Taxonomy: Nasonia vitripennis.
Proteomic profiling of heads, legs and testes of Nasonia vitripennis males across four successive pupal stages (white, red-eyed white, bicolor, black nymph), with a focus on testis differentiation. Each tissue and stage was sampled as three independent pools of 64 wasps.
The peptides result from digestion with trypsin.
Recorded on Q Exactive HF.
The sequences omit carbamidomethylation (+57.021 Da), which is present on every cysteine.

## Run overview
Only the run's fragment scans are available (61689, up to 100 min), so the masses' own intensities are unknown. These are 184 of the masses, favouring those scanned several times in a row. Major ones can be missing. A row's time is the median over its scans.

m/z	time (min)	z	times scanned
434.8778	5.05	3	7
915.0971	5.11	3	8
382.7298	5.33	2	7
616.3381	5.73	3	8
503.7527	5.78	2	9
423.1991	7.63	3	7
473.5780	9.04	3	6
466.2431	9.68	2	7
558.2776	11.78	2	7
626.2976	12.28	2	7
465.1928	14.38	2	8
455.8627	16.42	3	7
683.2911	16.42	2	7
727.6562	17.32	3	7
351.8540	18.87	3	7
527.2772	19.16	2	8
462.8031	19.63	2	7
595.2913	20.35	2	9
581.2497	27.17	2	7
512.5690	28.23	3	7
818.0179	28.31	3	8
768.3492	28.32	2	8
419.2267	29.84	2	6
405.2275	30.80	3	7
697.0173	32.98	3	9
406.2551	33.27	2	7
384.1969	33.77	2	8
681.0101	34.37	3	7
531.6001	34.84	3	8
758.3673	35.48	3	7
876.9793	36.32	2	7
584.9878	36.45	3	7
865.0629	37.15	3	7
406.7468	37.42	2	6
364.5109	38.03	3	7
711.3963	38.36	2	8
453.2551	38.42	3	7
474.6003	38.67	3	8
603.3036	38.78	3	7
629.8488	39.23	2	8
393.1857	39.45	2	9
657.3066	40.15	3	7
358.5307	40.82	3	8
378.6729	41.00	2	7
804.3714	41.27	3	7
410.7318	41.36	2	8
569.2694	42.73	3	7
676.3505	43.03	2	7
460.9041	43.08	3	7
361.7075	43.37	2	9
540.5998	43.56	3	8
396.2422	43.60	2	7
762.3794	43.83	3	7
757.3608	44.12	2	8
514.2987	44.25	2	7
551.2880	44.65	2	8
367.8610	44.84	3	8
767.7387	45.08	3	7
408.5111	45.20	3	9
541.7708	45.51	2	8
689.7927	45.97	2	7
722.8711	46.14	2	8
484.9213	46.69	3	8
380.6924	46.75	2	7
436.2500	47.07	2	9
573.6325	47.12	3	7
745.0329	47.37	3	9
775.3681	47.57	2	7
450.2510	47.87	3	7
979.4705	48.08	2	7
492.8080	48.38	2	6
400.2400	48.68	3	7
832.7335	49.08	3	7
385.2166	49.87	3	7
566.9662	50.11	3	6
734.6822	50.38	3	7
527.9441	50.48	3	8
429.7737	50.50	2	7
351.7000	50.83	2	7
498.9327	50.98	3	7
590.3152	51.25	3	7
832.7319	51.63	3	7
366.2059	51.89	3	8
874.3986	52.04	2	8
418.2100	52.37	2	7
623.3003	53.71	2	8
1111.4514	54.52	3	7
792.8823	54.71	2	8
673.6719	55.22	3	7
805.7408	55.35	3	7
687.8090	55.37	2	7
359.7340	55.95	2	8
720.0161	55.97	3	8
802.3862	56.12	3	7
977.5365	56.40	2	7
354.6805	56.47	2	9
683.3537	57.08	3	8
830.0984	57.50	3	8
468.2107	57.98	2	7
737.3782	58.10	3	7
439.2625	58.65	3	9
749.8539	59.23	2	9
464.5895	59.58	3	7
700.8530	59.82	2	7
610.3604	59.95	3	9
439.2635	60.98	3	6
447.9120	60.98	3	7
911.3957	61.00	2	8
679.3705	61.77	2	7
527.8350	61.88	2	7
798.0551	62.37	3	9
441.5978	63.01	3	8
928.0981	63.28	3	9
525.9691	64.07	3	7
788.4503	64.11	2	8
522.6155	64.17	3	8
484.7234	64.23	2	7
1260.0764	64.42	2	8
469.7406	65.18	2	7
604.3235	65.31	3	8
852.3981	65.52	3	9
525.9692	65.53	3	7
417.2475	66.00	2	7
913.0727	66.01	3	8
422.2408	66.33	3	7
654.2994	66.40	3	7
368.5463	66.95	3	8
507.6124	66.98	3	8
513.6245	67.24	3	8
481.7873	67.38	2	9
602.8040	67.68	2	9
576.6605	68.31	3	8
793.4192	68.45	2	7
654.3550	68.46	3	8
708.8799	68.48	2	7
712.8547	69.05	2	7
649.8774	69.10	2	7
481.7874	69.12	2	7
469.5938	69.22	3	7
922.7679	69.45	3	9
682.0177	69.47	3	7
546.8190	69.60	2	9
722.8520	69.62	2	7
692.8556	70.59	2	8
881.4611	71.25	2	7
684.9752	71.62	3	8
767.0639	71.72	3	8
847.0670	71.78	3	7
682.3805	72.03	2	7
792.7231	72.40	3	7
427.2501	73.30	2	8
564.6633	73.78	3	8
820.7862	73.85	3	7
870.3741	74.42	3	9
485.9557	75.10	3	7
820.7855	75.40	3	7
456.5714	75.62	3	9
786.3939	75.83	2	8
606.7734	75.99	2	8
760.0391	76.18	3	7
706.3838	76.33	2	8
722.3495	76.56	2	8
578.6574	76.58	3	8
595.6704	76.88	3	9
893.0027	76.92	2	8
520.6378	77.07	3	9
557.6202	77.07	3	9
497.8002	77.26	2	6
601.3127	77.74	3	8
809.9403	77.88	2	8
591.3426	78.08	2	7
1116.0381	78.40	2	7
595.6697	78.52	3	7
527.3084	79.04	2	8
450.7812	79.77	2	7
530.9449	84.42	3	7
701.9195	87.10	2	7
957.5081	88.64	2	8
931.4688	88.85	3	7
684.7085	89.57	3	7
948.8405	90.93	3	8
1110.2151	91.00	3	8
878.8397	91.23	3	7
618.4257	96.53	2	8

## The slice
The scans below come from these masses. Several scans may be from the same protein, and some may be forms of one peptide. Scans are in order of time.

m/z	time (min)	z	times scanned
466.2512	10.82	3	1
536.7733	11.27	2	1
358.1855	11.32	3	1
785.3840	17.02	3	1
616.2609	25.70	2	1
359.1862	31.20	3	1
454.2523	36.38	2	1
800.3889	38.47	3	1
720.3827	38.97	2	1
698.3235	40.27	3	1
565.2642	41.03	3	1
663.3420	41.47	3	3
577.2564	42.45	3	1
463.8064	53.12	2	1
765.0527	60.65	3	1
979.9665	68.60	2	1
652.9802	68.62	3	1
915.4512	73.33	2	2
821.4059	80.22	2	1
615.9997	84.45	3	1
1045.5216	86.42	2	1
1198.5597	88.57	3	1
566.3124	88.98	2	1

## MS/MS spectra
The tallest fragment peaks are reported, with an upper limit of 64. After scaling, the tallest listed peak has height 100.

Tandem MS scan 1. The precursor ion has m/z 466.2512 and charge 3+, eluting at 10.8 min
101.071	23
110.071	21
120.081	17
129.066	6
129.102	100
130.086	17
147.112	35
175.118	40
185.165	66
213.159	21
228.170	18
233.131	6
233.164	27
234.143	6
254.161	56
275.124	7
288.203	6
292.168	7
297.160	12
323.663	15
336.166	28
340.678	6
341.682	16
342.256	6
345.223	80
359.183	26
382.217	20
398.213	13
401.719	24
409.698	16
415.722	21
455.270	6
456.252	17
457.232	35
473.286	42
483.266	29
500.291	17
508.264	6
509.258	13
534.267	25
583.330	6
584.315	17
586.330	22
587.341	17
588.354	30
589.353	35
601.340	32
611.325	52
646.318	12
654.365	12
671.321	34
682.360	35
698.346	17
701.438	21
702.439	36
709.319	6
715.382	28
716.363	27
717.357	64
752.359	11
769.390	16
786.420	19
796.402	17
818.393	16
Plausible peptides:
1. RPQTQANQQGLR (very strong)
From: Chitin-binding type-2 domain-containing protein (A0A7M7QH37)
Explained peaks:
- 101.071: Imm-Q
- 175.118: y1
- 233.131: b4-18(2+)
- 254.161: b2
- 288.203: y2
- 297.160: b5-18(2+)
- 341.682: b6(2+)
- 345.223: y3
- 382.217: b3
- 455.270: y4-18
- 456.252: y4-17
- 473.286: y4
- 483.266: b4
- 508.264: y9(2+)
- 583.330: a5
- 584.315: y5-17
- 601.340: y5
- 611.325: b5
- 654.365: a6
- 682.360: b6
- 715.382: y6
- 769.390: y7-17
- 786.420: y7
- 796.402: b7

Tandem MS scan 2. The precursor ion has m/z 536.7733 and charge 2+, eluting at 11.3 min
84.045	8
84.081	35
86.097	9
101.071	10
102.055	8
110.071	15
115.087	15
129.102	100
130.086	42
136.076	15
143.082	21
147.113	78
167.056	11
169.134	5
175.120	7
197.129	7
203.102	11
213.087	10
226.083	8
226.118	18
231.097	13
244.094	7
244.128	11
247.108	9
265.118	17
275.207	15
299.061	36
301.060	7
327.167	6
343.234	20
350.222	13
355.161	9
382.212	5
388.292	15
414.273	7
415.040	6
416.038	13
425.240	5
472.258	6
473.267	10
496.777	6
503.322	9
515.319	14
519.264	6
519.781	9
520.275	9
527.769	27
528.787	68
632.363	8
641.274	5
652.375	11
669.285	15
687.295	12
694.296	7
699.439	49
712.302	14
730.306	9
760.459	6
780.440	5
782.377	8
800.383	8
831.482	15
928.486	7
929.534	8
Plausible peptides:
1. EYQHTAPVK (very strong)
From: Chitin-binding type-2 domain-containing protein (A0A7M7QH37)
Explained peaks:
- 84.045: Imm-E-18
- 84.081: Imm-K-17
- 101.071: Imm-Q
- 102.055: a1
- 110.071: Imm-H
- 129.102: y1-18
- 130.086: y1-17
- 136.076: Imm-Y
- 147.113: y1
- 265.118: a2
- 343.234: y3
- 382.212: y7-17(2+)
- 414.273: y4
- 472.258: y8(2+)
- 515.319: y5
- 527.769: parent-18(2+)
- 641.274: b5-18
- 652.375: y6
- 712.302: b6-18
- 730.306: b6
- 780.440: y7
Another precursor seems to contribute: AATEPVVEKK/2 at m/z 536.31, with b2 143.082, b3 244.128, y2 275.207, y4 503.322, y6 699.439, y8 929.534

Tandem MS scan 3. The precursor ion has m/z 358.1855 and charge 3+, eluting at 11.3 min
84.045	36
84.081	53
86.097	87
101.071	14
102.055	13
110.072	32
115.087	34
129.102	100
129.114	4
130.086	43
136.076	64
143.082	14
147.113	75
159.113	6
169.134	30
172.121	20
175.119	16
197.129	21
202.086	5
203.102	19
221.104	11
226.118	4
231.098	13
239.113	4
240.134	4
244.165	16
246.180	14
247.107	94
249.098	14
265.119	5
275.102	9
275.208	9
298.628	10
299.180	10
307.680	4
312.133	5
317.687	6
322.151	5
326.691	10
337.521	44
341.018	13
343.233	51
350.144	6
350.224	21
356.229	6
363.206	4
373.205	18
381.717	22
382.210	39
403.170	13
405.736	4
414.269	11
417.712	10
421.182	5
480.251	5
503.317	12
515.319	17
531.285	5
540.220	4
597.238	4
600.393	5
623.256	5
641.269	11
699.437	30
The same neutral mass as scan 2, at another charge and at about the same time. Shared peaks include scan 2's y1, y3, y4 and y5.
Plausible peptides:
1. EYQHTAPVK (very strong)
From: Chitin-binding type-2 domain-containing protein (A0A7M7QH37)
Explained peaks:
- 84.045: Imm-E-18
- 84.081: Imm-K-17
- 101.071: Imm-Q
- 102.055: a1
- 110.072: Imm-H
- 129.102: y1-18
- 130.086: y1-17
- 136.076: Imm-Y
- 147.113: y1
- 172.121: y3(2+)
- 246.180: y2
- 265.119: a2
- 275.102: b2-18
- 317.687: y6-18(2+)
- 326.691: y6(2+)
- 343.233: y3
- 381.717: y7-18(2+)
- 382.210: y7-17(2+)
- 414.269: y4
- 515.319: y5
- 540.220: b4-18
- 641.269: b5-18

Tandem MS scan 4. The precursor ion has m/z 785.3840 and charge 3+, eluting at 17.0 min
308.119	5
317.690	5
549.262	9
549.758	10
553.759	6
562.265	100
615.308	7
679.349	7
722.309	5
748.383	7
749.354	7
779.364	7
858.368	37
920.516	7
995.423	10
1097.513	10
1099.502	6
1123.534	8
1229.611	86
Plausible peptides:
1. GRQEASNDHKPEVEINTASNR via the M+2 peak (weak)
From: Uncharacterized protein (A0A7M7Q5I1), if the peptide is right
Explained peaks:
- 562.265: b10(2+)
- 615.308: y11(2+)
- 679.349: y12(2+)
- 858.368: b8
- 995.423: b9
- 1229.611: y11

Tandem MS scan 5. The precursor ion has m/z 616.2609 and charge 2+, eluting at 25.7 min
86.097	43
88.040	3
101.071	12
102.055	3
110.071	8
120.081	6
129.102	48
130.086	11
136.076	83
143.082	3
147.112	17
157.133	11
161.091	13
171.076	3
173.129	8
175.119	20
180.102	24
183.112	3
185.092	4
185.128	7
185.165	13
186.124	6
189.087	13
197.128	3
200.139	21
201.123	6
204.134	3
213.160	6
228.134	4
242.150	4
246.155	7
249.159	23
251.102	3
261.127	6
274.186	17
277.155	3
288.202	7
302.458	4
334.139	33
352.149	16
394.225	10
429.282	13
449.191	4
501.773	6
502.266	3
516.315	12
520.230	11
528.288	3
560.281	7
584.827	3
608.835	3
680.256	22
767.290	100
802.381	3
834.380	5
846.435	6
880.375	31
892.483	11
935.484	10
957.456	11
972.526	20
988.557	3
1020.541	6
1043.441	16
Plausible peptides:
1. TSYISCACNR (very strong)
From: Elongator complex protein 2 (A0A7M7IT67)
Explained peaks:
- 86.097: Imm-L/I
- 136.076: Imm-Y
- 161.091: a2
- 171.076: b2-18
- 173.129: int(IS-28)
- 175.119: y1
- 183.112: int(IS-18)
- 189.087: b2
- 201.123: int(IS)
- 249.159: int(YI-28)
- 251.102: int(SY)
- 277.155: int(YI)
- 334.139: b3-18
- 352.149: b3
- 449.191: y3
- 520.230: y4
- 680.256: y5
- 767.290: y6
- 880.375: y7
- 1043.441: y8

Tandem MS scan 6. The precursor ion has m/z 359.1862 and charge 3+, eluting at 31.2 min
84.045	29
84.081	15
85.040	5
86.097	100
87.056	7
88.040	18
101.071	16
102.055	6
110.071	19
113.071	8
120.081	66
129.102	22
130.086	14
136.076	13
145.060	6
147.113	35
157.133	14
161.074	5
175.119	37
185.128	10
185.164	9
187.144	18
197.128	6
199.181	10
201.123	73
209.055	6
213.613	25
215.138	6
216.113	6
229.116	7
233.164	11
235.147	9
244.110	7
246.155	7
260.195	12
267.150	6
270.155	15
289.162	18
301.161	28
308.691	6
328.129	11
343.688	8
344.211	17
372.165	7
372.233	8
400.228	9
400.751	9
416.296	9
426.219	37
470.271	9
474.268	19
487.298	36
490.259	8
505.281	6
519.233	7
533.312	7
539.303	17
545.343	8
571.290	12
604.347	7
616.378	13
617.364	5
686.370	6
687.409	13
Plausible peptides:
1. QNFFIHNR (very strong)
From: Elongator complex protein 2 (A0A7M7IT67)
Explained peaks:
- 84.045: Imm-Q-17
- 86.097: Imm-L/I
- 87.056: Imm-N
- 101.071: a1
- 110.071: Imm-H
- 120.081: Imm-F
- 175.119: y1
- 213.613: y3(2+)
- 270.155: y4(2+)
- 289.162: y2
- 343.688: y5(2+)
- 372.165: b3-18
- 426.219: y3
- 519.233: b4-18
- 539.303: y4
- 686.370: y5

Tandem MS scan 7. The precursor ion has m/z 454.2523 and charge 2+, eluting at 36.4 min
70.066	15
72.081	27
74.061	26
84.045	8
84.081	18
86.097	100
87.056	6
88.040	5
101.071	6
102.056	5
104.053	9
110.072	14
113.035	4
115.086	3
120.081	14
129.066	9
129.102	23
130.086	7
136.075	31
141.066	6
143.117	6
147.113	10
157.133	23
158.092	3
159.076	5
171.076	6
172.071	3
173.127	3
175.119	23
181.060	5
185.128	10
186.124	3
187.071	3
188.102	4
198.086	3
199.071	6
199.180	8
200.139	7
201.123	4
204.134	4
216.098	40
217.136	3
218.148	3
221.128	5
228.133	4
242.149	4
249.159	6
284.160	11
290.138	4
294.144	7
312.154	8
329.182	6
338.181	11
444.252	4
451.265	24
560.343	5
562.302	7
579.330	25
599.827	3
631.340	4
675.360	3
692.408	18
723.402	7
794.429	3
Plausible peptides:
1. TNIQLYR (very strong)
From: PX domain-containing protein (A0A7M7T7P7)
Explained peaks:
- 74.061: a1
- 84.045: Imm-Q-17
- 86.097: Imm-L/I
- 87.056: Imm-N
- 101.071: Imm-Q
- 136.075: Imm-Y
- 158.092: y1-17
- 175.119: y1
- 188.102: a2
- 198.086: b2-18
- 199.071: b2-17
- 200.139: int(NI-28)
- 216.098: b2
- 228.133: int(NI)
- 242.149: int(IQ)
- 312.154: b3-17
- 329.182: b3
- 338.181: y2
- 451.265: y3
- 562.302: y4-17
- 579.330: y4
- 692.408: y5

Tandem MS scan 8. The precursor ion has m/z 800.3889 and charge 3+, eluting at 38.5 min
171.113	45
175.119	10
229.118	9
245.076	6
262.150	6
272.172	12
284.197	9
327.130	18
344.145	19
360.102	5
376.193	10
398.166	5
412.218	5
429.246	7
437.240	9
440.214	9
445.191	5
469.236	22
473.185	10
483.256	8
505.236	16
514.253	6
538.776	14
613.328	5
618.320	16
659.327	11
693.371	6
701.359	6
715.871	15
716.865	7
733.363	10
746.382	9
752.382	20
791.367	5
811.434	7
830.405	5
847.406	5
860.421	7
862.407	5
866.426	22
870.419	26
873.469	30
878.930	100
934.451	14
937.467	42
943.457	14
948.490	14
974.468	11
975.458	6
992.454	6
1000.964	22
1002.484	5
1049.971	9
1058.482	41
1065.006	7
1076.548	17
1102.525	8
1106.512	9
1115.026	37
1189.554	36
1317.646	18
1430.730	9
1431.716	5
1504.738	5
Plausible peptides:
1. AVLDDEPNDIKSQNNQIENSR (very strong)
From: Elongator complex protein 2 (A0A7M7IT67)
Explained peaks:
- 171.113: b2
- 175.119: y1
- 229.118: int(LD)
- 245.076: int(DE)
- 262.150: y2
- 284.197: b3
- 327.130: int(PND)
- 344.145: int(LDD)
- 360.102: int(DDE)
- 376.193: y3
- 440.214: int(PNDI)
- 473.185: int(LDDE)
- 505.236: y4
- 514.253: b5
- 618.320: y5
- 659.327: y11(2+)
- 715.871: y12(2+)
- 746.382: y6
- 830.405: y14(2+)
- 860.421: y7
- 870.419: y15-17(2+)
- 878.930: y15(2+)
- 934.451: y16-18(2+)
- 943.457: y16(2+)
- 974.468: y8
- 992.454: y17-17(2+)
- 1000.964: y17(2+)
- 1049.971: y18-17(2+)
- 1058.482: y18(2+)
- 1102.525: y9
- 1106.512: y19-17(2+)
- 1115.026: y19(2+)
- 1189.554: y10
- 1317.646: y11
- 1430.730: y12

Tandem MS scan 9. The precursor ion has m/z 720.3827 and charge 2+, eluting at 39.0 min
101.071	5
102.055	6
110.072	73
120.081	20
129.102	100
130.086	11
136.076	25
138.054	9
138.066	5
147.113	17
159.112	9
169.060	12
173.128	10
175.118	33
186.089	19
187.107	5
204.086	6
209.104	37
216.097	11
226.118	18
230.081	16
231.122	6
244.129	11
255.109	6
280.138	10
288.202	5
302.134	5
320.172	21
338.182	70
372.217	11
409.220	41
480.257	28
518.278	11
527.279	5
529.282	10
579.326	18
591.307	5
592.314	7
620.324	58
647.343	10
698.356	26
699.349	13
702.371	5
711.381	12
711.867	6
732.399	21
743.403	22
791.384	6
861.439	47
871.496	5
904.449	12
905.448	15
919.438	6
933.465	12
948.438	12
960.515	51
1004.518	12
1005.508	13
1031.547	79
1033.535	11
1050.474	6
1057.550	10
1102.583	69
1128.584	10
Plausible peptides:
1. SLHAAVETLTNQR (very strong)
From: PX domain-containing protein (A0A7M7T7P7)
Explained peaks:
- 101.071: Imm-Q
- 102.055: Imm-E
- 110.072: Imm-H
- 173.128: a2
- 175.118: y1
- 209.104: int(HA)
- 216.097: int(TN)
- 280.138: int(HAA)
- 320.172: b3-18
- 338.182: b3
- 409.220: b4
- 480.257: b5
- 579.326: b6
- 620.324: y11(2+)
- 711.381: parent-18(2+)
- 711.867: parent-17(2+)
- 732.399: y6
- 861.439: y7
- 960.515: y8
- 1031.547: y9
- 1102.583: y10

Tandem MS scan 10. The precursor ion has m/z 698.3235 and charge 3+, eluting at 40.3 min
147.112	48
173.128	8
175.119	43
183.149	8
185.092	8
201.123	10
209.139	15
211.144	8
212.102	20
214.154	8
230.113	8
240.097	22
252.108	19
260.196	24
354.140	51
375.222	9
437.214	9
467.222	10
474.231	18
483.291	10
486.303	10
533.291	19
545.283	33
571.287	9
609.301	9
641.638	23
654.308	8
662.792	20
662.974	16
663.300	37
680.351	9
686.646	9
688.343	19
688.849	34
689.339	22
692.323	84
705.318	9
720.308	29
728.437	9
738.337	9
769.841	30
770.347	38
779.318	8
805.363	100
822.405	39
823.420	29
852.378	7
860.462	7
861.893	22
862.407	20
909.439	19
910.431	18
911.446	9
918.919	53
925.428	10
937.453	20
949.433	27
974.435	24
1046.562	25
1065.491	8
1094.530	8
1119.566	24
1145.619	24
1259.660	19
Plausible peptides:
1. QQNLAVDRGEYNCPLCR (very strong)
From: E3 ubiquitin-protein ligase (A0A7M7QI40)
Explained peaks:
- 175.119: y1
- 183.149: int(PL-28)
- 211.144: int(PL)
- 240.097: b2-17
- 354.140: b3-17
- 467.222: b4-17
- 545.283: y4
- 662.792: y10(2+)
- 692.323: parent-18(3+)
- 705.318: y5
- 720.308: y11(2+)
- 769.841: y12(2+)
- 770.347: y12(2+) iso1
- 805.363: y13(2+)
- 861.893: y14(2+)
- 910.431: y15-17(2+)
- 918.919: y15(2+)
- 974.435: y16-17(2+)
- 1094.530: b10-17

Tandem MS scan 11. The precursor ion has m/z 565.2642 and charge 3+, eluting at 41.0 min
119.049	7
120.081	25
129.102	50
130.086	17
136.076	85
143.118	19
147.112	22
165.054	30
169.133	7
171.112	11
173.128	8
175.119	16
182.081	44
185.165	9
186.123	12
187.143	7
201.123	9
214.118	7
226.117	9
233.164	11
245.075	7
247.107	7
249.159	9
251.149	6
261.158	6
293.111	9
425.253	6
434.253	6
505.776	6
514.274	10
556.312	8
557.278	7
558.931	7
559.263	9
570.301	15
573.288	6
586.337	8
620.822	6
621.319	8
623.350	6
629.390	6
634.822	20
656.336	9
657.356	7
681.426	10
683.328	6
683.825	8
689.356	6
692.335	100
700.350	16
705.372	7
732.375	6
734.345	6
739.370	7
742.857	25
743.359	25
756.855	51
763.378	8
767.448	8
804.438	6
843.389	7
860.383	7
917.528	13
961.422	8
Plausible peptides:
1. RFPQVRPEEEDEY (strong)
From: Chitin-binding type-2 domain-containing protein (A0A7M7QH37)
Explained peaks:
- 120.081: Imm-F
- 136.076: Imm-Y
- 182.081: y1
- 226.117: int(PQ)
- 245.075: int(ED)
- 293.111: y2-18
- 505.776: b8(2+)
- 559.263: parent-18(3+)
- 570.301: b9(2+)
- 634.822: b10(2+)
- 683.328: b11-18(2+)
- 683.825: b11-17(2+)
- 692.335: b11(2+)
- 756.855: b12(2+)

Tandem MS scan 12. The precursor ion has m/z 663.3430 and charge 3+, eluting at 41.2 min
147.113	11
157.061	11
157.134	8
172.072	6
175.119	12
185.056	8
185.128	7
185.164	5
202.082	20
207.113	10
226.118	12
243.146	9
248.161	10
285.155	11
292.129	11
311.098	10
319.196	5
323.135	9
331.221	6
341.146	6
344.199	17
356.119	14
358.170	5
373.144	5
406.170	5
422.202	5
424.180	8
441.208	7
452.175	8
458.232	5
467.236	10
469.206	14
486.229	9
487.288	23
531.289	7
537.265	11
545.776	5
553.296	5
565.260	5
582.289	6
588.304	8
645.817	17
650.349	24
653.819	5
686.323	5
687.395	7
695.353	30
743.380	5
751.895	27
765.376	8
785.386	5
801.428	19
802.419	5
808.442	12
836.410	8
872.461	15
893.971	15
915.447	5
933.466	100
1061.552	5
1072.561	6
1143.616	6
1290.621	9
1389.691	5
Plausible peptides: none found

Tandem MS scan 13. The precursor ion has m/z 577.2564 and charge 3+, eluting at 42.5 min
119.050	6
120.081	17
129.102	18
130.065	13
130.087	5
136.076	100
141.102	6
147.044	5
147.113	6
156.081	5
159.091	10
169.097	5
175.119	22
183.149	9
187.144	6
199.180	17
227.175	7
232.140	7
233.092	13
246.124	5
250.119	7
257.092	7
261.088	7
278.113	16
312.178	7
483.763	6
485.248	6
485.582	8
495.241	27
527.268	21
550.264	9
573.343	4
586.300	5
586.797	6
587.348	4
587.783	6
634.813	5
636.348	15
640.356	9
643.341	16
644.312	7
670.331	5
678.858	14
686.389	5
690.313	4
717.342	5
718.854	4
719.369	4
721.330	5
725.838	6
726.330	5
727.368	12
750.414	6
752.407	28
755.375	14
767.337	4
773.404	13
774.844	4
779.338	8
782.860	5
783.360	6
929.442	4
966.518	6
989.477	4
Plausible peptides: unassigned

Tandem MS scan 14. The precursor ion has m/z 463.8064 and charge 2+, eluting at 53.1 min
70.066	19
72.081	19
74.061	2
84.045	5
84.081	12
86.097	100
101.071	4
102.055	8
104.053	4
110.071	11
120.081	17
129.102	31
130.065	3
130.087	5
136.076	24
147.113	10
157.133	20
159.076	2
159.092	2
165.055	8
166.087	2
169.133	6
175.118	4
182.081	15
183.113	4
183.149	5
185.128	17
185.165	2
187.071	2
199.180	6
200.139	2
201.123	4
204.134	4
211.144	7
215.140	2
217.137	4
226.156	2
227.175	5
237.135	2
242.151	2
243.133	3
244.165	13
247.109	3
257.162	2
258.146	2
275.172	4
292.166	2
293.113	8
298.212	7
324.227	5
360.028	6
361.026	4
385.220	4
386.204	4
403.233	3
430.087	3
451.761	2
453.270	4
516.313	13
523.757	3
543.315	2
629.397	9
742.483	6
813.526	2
Plausible peptides:
1. LALLIQQK (very strong)
From: Uncharacterized protein (A0A7M7Q5I1)
Explained peaks:
- 84.045: Imm-Q-17
- 84.081: Imm-K-17
- 86.097: Imm-L/I
- 101.071: Imm-Q
- 129.102: y1-18
- 130.087: y1-17
- 147.113: y1
- 157.133: a2
- 185.128: b2
- 257.162: y2-18
- 258.146: y2-17
- 275.172: y2
- 298.212: b3
- 385.220: y3-18
- 386.204: y3-17
- 403.233: y3
- 516.313: y4
- 629.397: y5
- 742.483: y6
- 813.526: y7

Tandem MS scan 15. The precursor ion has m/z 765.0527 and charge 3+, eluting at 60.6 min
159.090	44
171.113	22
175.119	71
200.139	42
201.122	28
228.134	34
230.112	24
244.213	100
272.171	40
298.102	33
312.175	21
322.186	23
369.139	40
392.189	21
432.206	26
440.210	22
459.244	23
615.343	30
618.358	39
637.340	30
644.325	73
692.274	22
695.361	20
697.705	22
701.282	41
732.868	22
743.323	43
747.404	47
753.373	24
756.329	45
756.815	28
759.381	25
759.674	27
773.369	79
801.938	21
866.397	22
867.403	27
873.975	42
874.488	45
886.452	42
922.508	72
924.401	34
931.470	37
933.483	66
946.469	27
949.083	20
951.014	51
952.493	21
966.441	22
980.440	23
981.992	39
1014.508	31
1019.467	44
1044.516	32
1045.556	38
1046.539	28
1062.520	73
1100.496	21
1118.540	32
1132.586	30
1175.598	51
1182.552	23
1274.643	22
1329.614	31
Plausible peptides:
1. SDKTSQAATEVIEWESKVER (strong)
From: PX domain-containing protein (A0A7M7T7P7)
Explained peaks:
- 159.090: Imm-W
- 175.119: y1
- 432.206: b4
- 618.358: y5
- 747.404: y6
- 759.381: parent-17(3+)
- 931.470: y16(2+)
- 933.483: y7
- 981.992: y17(2+)
- 1019.467: b10
- 1044.516: y8-18
- 1062.520: y8
- 1118.540: b11
- 1175.598: y9

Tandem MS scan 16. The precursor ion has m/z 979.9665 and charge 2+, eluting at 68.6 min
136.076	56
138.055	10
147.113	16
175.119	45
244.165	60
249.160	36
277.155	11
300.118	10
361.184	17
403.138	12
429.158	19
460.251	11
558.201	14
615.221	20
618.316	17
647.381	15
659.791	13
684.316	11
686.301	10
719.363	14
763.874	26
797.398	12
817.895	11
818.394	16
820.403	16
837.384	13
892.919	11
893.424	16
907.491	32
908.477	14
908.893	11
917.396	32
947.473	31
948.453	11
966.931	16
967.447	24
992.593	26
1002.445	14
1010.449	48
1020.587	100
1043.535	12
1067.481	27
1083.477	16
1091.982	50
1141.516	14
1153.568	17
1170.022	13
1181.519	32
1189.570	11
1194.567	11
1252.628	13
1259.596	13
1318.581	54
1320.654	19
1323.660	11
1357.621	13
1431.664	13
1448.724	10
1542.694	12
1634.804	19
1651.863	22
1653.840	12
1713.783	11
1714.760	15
Plausible peptides:
1. TAPSGHFAGVVDLCWDPK via the M+2 peak (weak)
2. FGACSPTQRRQHAESAR (very weak)
More than one peptide fits the precursor and some of the fragments.
From: Elongator complex protein 2 (A0A7M7IT67), if the peptide is right
Explained peaks (top candidate):
- 147.113: y1
- 244.165: y2
- 818.394: y6
- 892.919: y16(2+)
- 893.424: y16(2+) iso1
- 1252.628: b13
- 1259.596: y11
- 1713.783: b16

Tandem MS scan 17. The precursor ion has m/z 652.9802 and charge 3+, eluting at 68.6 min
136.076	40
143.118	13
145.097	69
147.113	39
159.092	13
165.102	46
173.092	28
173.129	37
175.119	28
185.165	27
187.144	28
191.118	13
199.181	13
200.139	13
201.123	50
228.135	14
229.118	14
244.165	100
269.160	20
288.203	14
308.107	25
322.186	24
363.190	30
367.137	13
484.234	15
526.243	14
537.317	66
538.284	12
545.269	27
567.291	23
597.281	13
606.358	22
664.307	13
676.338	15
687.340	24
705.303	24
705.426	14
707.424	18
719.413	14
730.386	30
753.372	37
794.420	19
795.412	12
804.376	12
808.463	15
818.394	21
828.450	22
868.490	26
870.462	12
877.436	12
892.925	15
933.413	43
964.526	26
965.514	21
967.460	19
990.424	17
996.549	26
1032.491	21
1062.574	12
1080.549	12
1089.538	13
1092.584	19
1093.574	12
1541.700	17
Plausible peptides:
1. TAPSGHFAGVVDLCWDPK (strong)
From: Elongator complex protein 2 (A0A7M7IT67)
Explained peaks:
- 145.097: a2
- 147.113: y1
- 159.092: Imm-W
- 173.092: b2
- 228.135: int(AGV)
- 244.165: y2
- 526.243: int(PSGHF)
- 545.269: y4
- 597.281: int(PSGHFA)
- 705.303: y5
- 818.394: y6
- 892.925: y16(2+)
- 933.413: y7
- 1032.491: y8

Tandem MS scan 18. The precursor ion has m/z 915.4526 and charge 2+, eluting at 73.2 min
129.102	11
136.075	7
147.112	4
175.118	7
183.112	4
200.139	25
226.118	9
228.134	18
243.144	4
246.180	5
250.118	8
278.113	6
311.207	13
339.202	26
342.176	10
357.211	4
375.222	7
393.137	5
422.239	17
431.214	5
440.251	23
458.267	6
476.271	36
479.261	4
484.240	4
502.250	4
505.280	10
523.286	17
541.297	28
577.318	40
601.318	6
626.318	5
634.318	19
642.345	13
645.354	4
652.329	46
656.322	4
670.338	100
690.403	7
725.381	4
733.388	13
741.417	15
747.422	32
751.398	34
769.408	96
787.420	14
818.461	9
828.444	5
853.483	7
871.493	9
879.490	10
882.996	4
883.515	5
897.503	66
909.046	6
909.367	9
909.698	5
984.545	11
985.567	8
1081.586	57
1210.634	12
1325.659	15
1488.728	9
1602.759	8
Plausible peptides:
1. NINYDEPPLEEELVR (very strong)
From: Elongator complex protein 2 (A0A7M7IT67)
Explained peaks:
- 136.075: Imm-Y
- 175.118: y1
- 200.139: a2
- 228.134: b2
- 342.176: b3
- 393.137: int(NYD)
- 541.297: y9(2+)
- 645.354: y5
- 1081.586: y9
- 1210.634: y10
- 1325.659: y11
- 1488.728: y12
- 1602.759: y13

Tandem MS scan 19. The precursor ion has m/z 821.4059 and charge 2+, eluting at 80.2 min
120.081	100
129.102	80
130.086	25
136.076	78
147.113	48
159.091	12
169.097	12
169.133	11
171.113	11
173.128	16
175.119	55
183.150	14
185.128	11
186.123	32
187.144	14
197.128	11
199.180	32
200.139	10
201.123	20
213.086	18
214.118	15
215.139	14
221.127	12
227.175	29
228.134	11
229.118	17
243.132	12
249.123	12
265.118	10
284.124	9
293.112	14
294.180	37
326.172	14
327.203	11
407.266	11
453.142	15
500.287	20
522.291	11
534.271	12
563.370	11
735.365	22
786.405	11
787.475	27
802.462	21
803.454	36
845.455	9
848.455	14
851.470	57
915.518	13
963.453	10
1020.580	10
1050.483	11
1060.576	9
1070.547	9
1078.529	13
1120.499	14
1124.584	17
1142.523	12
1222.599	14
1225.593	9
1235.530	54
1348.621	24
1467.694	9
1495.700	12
Plausible peptides:
1. (+42.01)-STLRPFTCDDLFK (strong)
From: N-alpha-acetyltransferase 20 (100113694, A0A7M7GEI6)
Explained peaks:
- 120.081: Imm-F
- 129.102: y1-18
- 130.086: y1-17
- 147.113: y1
- 213.086: b2-18
- 294.180: y2
- 326.172: b3-18
- 407.266: y3
- 500.287: b4
- 522.291: y4
- 845.455: b7
- 1120.499: b9
- 1142.523: y9
- 1235.530: b10
- 1348.621: b11
- 1467.694: a12
- 1495.700: b12

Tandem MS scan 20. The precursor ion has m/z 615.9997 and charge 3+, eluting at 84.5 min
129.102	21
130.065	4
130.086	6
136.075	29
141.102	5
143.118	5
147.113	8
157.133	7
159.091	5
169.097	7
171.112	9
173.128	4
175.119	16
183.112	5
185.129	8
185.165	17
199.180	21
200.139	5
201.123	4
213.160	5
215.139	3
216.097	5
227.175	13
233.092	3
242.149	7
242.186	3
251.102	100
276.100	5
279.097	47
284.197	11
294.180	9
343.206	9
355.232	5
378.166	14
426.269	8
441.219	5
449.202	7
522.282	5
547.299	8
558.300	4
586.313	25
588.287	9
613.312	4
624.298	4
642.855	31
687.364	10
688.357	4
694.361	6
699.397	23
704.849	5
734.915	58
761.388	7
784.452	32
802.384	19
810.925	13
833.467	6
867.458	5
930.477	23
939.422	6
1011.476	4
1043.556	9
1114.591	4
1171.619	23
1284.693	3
Plausible peptides:
1. DYVALIGAIKDVFHER (very strong)
From: PX domain-containing protein (A0A7M7T7P7)
Explained peaks:
- 136.075: Imm-Y
- 143.118: int(VA-28)
- 157.133: int(AL-28)
- 171.112: int(VA)
- 175.119: y1
- 185.129: int(AL)
- 199.180: int(LI-28)
- 227.175: int(LI)
- 242.149: int(IGA)
- 242.186: int(IK)
- 251.102: a2
- 279.097: b2
- 284.197: int(VAL)
- 355.232: int(ALIG)
- 378.166: b3
- 441.219: y3
- 449.202: b4
- 522.282: y8(2+)
- 586.313: y10(2+)
- 588.287: y4
- 642.855: y11(2+)
- 699.397: y12(2+)
- 734.915: y13(2+)
- 784.452: y14(2+)
- 802.384: y6
- 930.477: y7
- 1043.556: y8
- 1114.591: y9
- 1171.619: y10
- 1284.693: y11

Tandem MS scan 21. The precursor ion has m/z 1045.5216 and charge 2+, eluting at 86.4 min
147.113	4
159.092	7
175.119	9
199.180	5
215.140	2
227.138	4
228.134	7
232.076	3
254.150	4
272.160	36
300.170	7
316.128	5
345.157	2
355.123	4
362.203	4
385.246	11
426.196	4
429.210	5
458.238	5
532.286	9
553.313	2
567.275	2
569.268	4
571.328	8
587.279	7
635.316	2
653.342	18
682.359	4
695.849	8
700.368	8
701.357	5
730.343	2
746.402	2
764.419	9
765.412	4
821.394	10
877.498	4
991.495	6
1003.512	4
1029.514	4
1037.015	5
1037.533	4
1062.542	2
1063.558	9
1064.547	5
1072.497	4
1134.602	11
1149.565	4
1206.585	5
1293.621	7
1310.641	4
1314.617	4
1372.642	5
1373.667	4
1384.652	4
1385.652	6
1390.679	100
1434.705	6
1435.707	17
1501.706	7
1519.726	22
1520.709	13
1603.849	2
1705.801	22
Plausible peptides:
1. SAIIWEPSGSAGIWSEIMR (very strong)
From: Elongator complex protein 2 (A0A7M7IT67)
Explained peaks:
- 159.092: Imm-W
- 175.119: y1
- 254.150: b3-18
- 272.160: b3
- 300.170: int(IW)
- 316.128: int(WE)
- 385.246: b4
- 553.313: b5-18
- 571.328: b5
- 635.316: y5
- 682.359: b6-18
- 695.849: y13(2+)
- 700.368: b6
- 821.394: y6
- 991.495: y8
- 1037.015: parent-17(2+)
- 1062.542: y9
- 1149.565: y10
- 1206.585: y11
- 1293.621: y12
- 1372.642: y13-18
- 1373.667: y13-17
- 1390.679: y13
- 1501.706: y14-18
- 1519.726: y14
- 1705.801: y15

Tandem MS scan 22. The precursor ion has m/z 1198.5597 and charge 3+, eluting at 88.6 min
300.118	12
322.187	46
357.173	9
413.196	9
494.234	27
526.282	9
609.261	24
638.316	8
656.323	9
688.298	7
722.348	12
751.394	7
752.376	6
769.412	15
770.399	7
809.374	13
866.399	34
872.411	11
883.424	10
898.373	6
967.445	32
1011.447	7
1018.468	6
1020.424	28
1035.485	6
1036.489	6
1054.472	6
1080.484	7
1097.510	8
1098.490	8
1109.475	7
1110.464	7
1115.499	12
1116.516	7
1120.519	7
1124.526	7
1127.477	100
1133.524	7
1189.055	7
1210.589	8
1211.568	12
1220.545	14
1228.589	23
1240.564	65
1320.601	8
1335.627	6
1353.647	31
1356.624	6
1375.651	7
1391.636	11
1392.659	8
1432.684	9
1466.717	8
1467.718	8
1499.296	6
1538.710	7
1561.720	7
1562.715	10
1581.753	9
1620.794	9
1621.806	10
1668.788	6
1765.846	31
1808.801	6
Plausible peptides:
1. INEPTTICDAIYFSSNPSDLLICTGSIDGDFR via the M+2 peak (strong)
2. INEPTTICDAIYFSSN(+0.98)PSDLLICTGSIDGDFR via the M+1 peak (very weak)
Either deamidation, or the instrument picked a heavier isotope.
From: Elongator complex protein 2 (A0A7M7IT67)
Explained peaks (top candidate):
- 300.118: int(PSD)
- 322.187: y2
- 357.173: b3
- 494.234: y4
- 526.282: int(PSDLL)
- 609.261: y5
- 638.316: b6-18
- 656.323: b6
- 688.298: int(PTTICD)
- 722.348: y6
- 751.394: b7-18
- 752.376: b7-17
- 769.412: b7
- 809.374: y7
- 866.399: y8
- 883.424: y16(2+)
- 967.445: y9
- 1018.468: y19-18(2+)
- 1098.490: b10-17
- 1109.475: y10-18
- 1110.464: y10-17
- 1115.499: b10
- 1127.477: y10
- 1210.589: b11-18
- 1211.568: b11-17
- 1228.589: b11
- 1240.564: y11
- 1335.627: y12-18
- 1353.647: y12
- 1391.636: b12
- 1466.717: y13
- 1467.718: y13 iso1
- 1538.710: b13
- 1581.753: y14
- 1668.788: y15
- 1765.846: y16
- 1808.801: b16-18

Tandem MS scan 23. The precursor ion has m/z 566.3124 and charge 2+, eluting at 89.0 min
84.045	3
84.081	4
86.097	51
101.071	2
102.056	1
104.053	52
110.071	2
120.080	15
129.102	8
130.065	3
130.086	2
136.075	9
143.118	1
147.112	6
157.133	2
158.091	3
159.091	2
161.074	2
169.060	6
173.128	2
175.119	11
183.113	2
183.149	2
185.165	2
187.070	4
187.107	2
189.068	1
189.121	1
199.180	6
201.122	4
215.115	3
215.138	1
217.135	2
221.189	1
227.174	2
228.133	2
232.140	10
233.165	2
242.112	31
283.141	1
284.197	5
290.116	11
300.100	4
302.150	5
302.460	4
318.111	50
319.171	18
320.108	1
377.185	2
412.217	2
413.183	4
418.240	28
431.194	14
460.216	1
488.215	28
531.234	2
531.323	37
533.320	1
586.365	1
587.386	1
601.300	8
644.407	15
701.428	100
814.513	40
Plausible peptides:
1. (+42.01)-SGMLGLIVSGR (very strong)
From: OPI10-like protein (100116148, A0A7M7G5S6)
Explained peaks:
- 86.097: Imm-L/I
- 102.056: a1
- 104.053: Imm-M
- 158.091: y1-17
- 161.074: int(GM-28)
- 169.060: b2-18
- 175.119: y1
- 187.070: b2
- 187.107: int(VS)
- 189.068: int(GM)
- 199.180: int(LI-28)
- 215.115: y2-17
- 227.174: int(LI)
- 232.140: y2
- 284.197: int(LGL)
- 290.116: a3
- 300.100: b3-18
- 302.150: int(GML)
- 318.111: b3
- 319.171: y3
- 413.183: b4-18
- 418.240: y4
- 431.194: b4
- 488.215: b5
- 531.323: y5
- 601.300: b6
- 644.407: y6
- 701.428: y7
- 814.513: y8

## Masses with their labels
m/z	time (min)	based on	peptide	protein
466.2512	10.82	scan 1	RPQTQANQQGLR	Chitin-binding type-2 domain-containing protein (A0A7M7QH37)
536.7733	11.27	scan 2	EYQHTAPVK	Chitin-binding type-2 domain-containing protein (A0A7M7QH37)
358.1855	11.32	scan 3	EYQHTAPVK	Chitin-binding type-2 domain-containing protein (A0A7M7QH37)
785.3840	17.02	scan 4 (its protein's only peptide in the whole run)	GRQEASNDHKPEVEINTASNR via the M+2 peak (uncertain)	Uncharacterized protein (A0A7M7Q5I1), if the peptide is right (rests on one peptide)
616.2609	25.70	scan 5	TSYISCACNR	Elongator complex protein 2 (A0A7M7IT67)
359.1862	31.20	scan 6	QNFFIHNR	Elongator complex protein 2 (A0A7M7IT67)
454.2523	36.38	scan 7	TNIQLYR	PX domain-containing protein (A0A7M7T7P7)
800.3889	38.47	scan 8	AVLDDEPNDIKSQNNQIENSR	Elongator complex protein 2 (A0A7M7IT67)
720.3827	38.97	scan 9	SLHAAVETLTNQR	PX domain-containing protein (A0A7M7T7P7)
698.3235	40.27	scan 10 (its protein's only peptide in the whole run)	QQNLAVDRGEYNCPLCR	E3 ubiquitin-protein ligase (A0A7M7QI40) (rests on one peptide)
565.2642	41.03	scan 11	RFPQVRPEEEDEY	Chitin-binding type-2 domain-containing protein (A0A7M7QH37)
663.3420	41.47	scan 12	unassigned	-
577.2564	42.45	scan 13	unassigned	-
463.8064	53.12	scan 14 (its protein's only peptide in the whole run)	LALLIQQK	Uncharacterized protein (A0A7M7Q5I1) (rests on one peptide)
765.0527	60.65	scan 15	SDKTSQAATEVIEWESKVER	PX domain-containing protein (A0A7M7T7P7)
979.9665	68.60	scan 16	TAPSGHFAGVVDLCWDPK via the M+2 peak (only a guess)	Elongator complex protein 2 (A0A7M7IT67), if the peptide is right
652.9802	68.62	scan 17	TAPSGHFAGVVDLCWDPK	Elongator complex protein 2 (A0A7M7IT67)
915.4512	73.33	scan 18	NINYDEPPLEEELVR	Elongator complex protein 2 (A0A7M7IT67)
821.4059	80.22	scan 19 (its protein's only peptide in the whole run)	(+42.01)-STLRPFTCDDLFK	N-alpha-acetyltransferase 20 (A0A7M7GEI6) (rests on one peptide)
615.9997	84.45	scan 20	DYVALIGAIKDVFHER	PX domain-containing protein (A0A7M7T7P7)
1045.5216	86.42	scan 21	SAIIWEPSGSAGIWSEIMR	Elongator complex protein 2 (A0A7M7IT67)
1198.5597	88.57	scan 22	INEPTTICDAIYFSSNPSDLLICTGSIDGDFR via the M+2 peak	Elongator complex protein 2 (A0A7M7IT67)
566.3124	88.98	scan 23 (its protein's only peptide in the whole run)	(+42.01)-SGMLGLIVSGR	OPI10-like protein (A0A7M7G5S6) (rests on one peptide)

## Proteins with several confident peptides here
- Scans 1, 2, 3 and 11: 3 peptides of Chitin-binding type-2 domain-containing protein (A0A7M7QH37). These scans cover residues 89-97 and 315-339 of its 339 residues.
- Scans 5, 6, 8, 17, 18, 21 and 22: 7 peptides of Elongator complex protein 2 (A0A7M7IT67). These scans cover residues 4-13, 105-136, 272-279, 325-343, 391-408 and 512-547 of its 802 residues. Scan 16 may belong here too.
- Scans 7, 9, 15 and 20: 4 peptides of PX domain-containing protein (A0A7M7T7P7). These scans cover residues 158-164, 318-330, 391-406 and 436-455 of its 515 residues.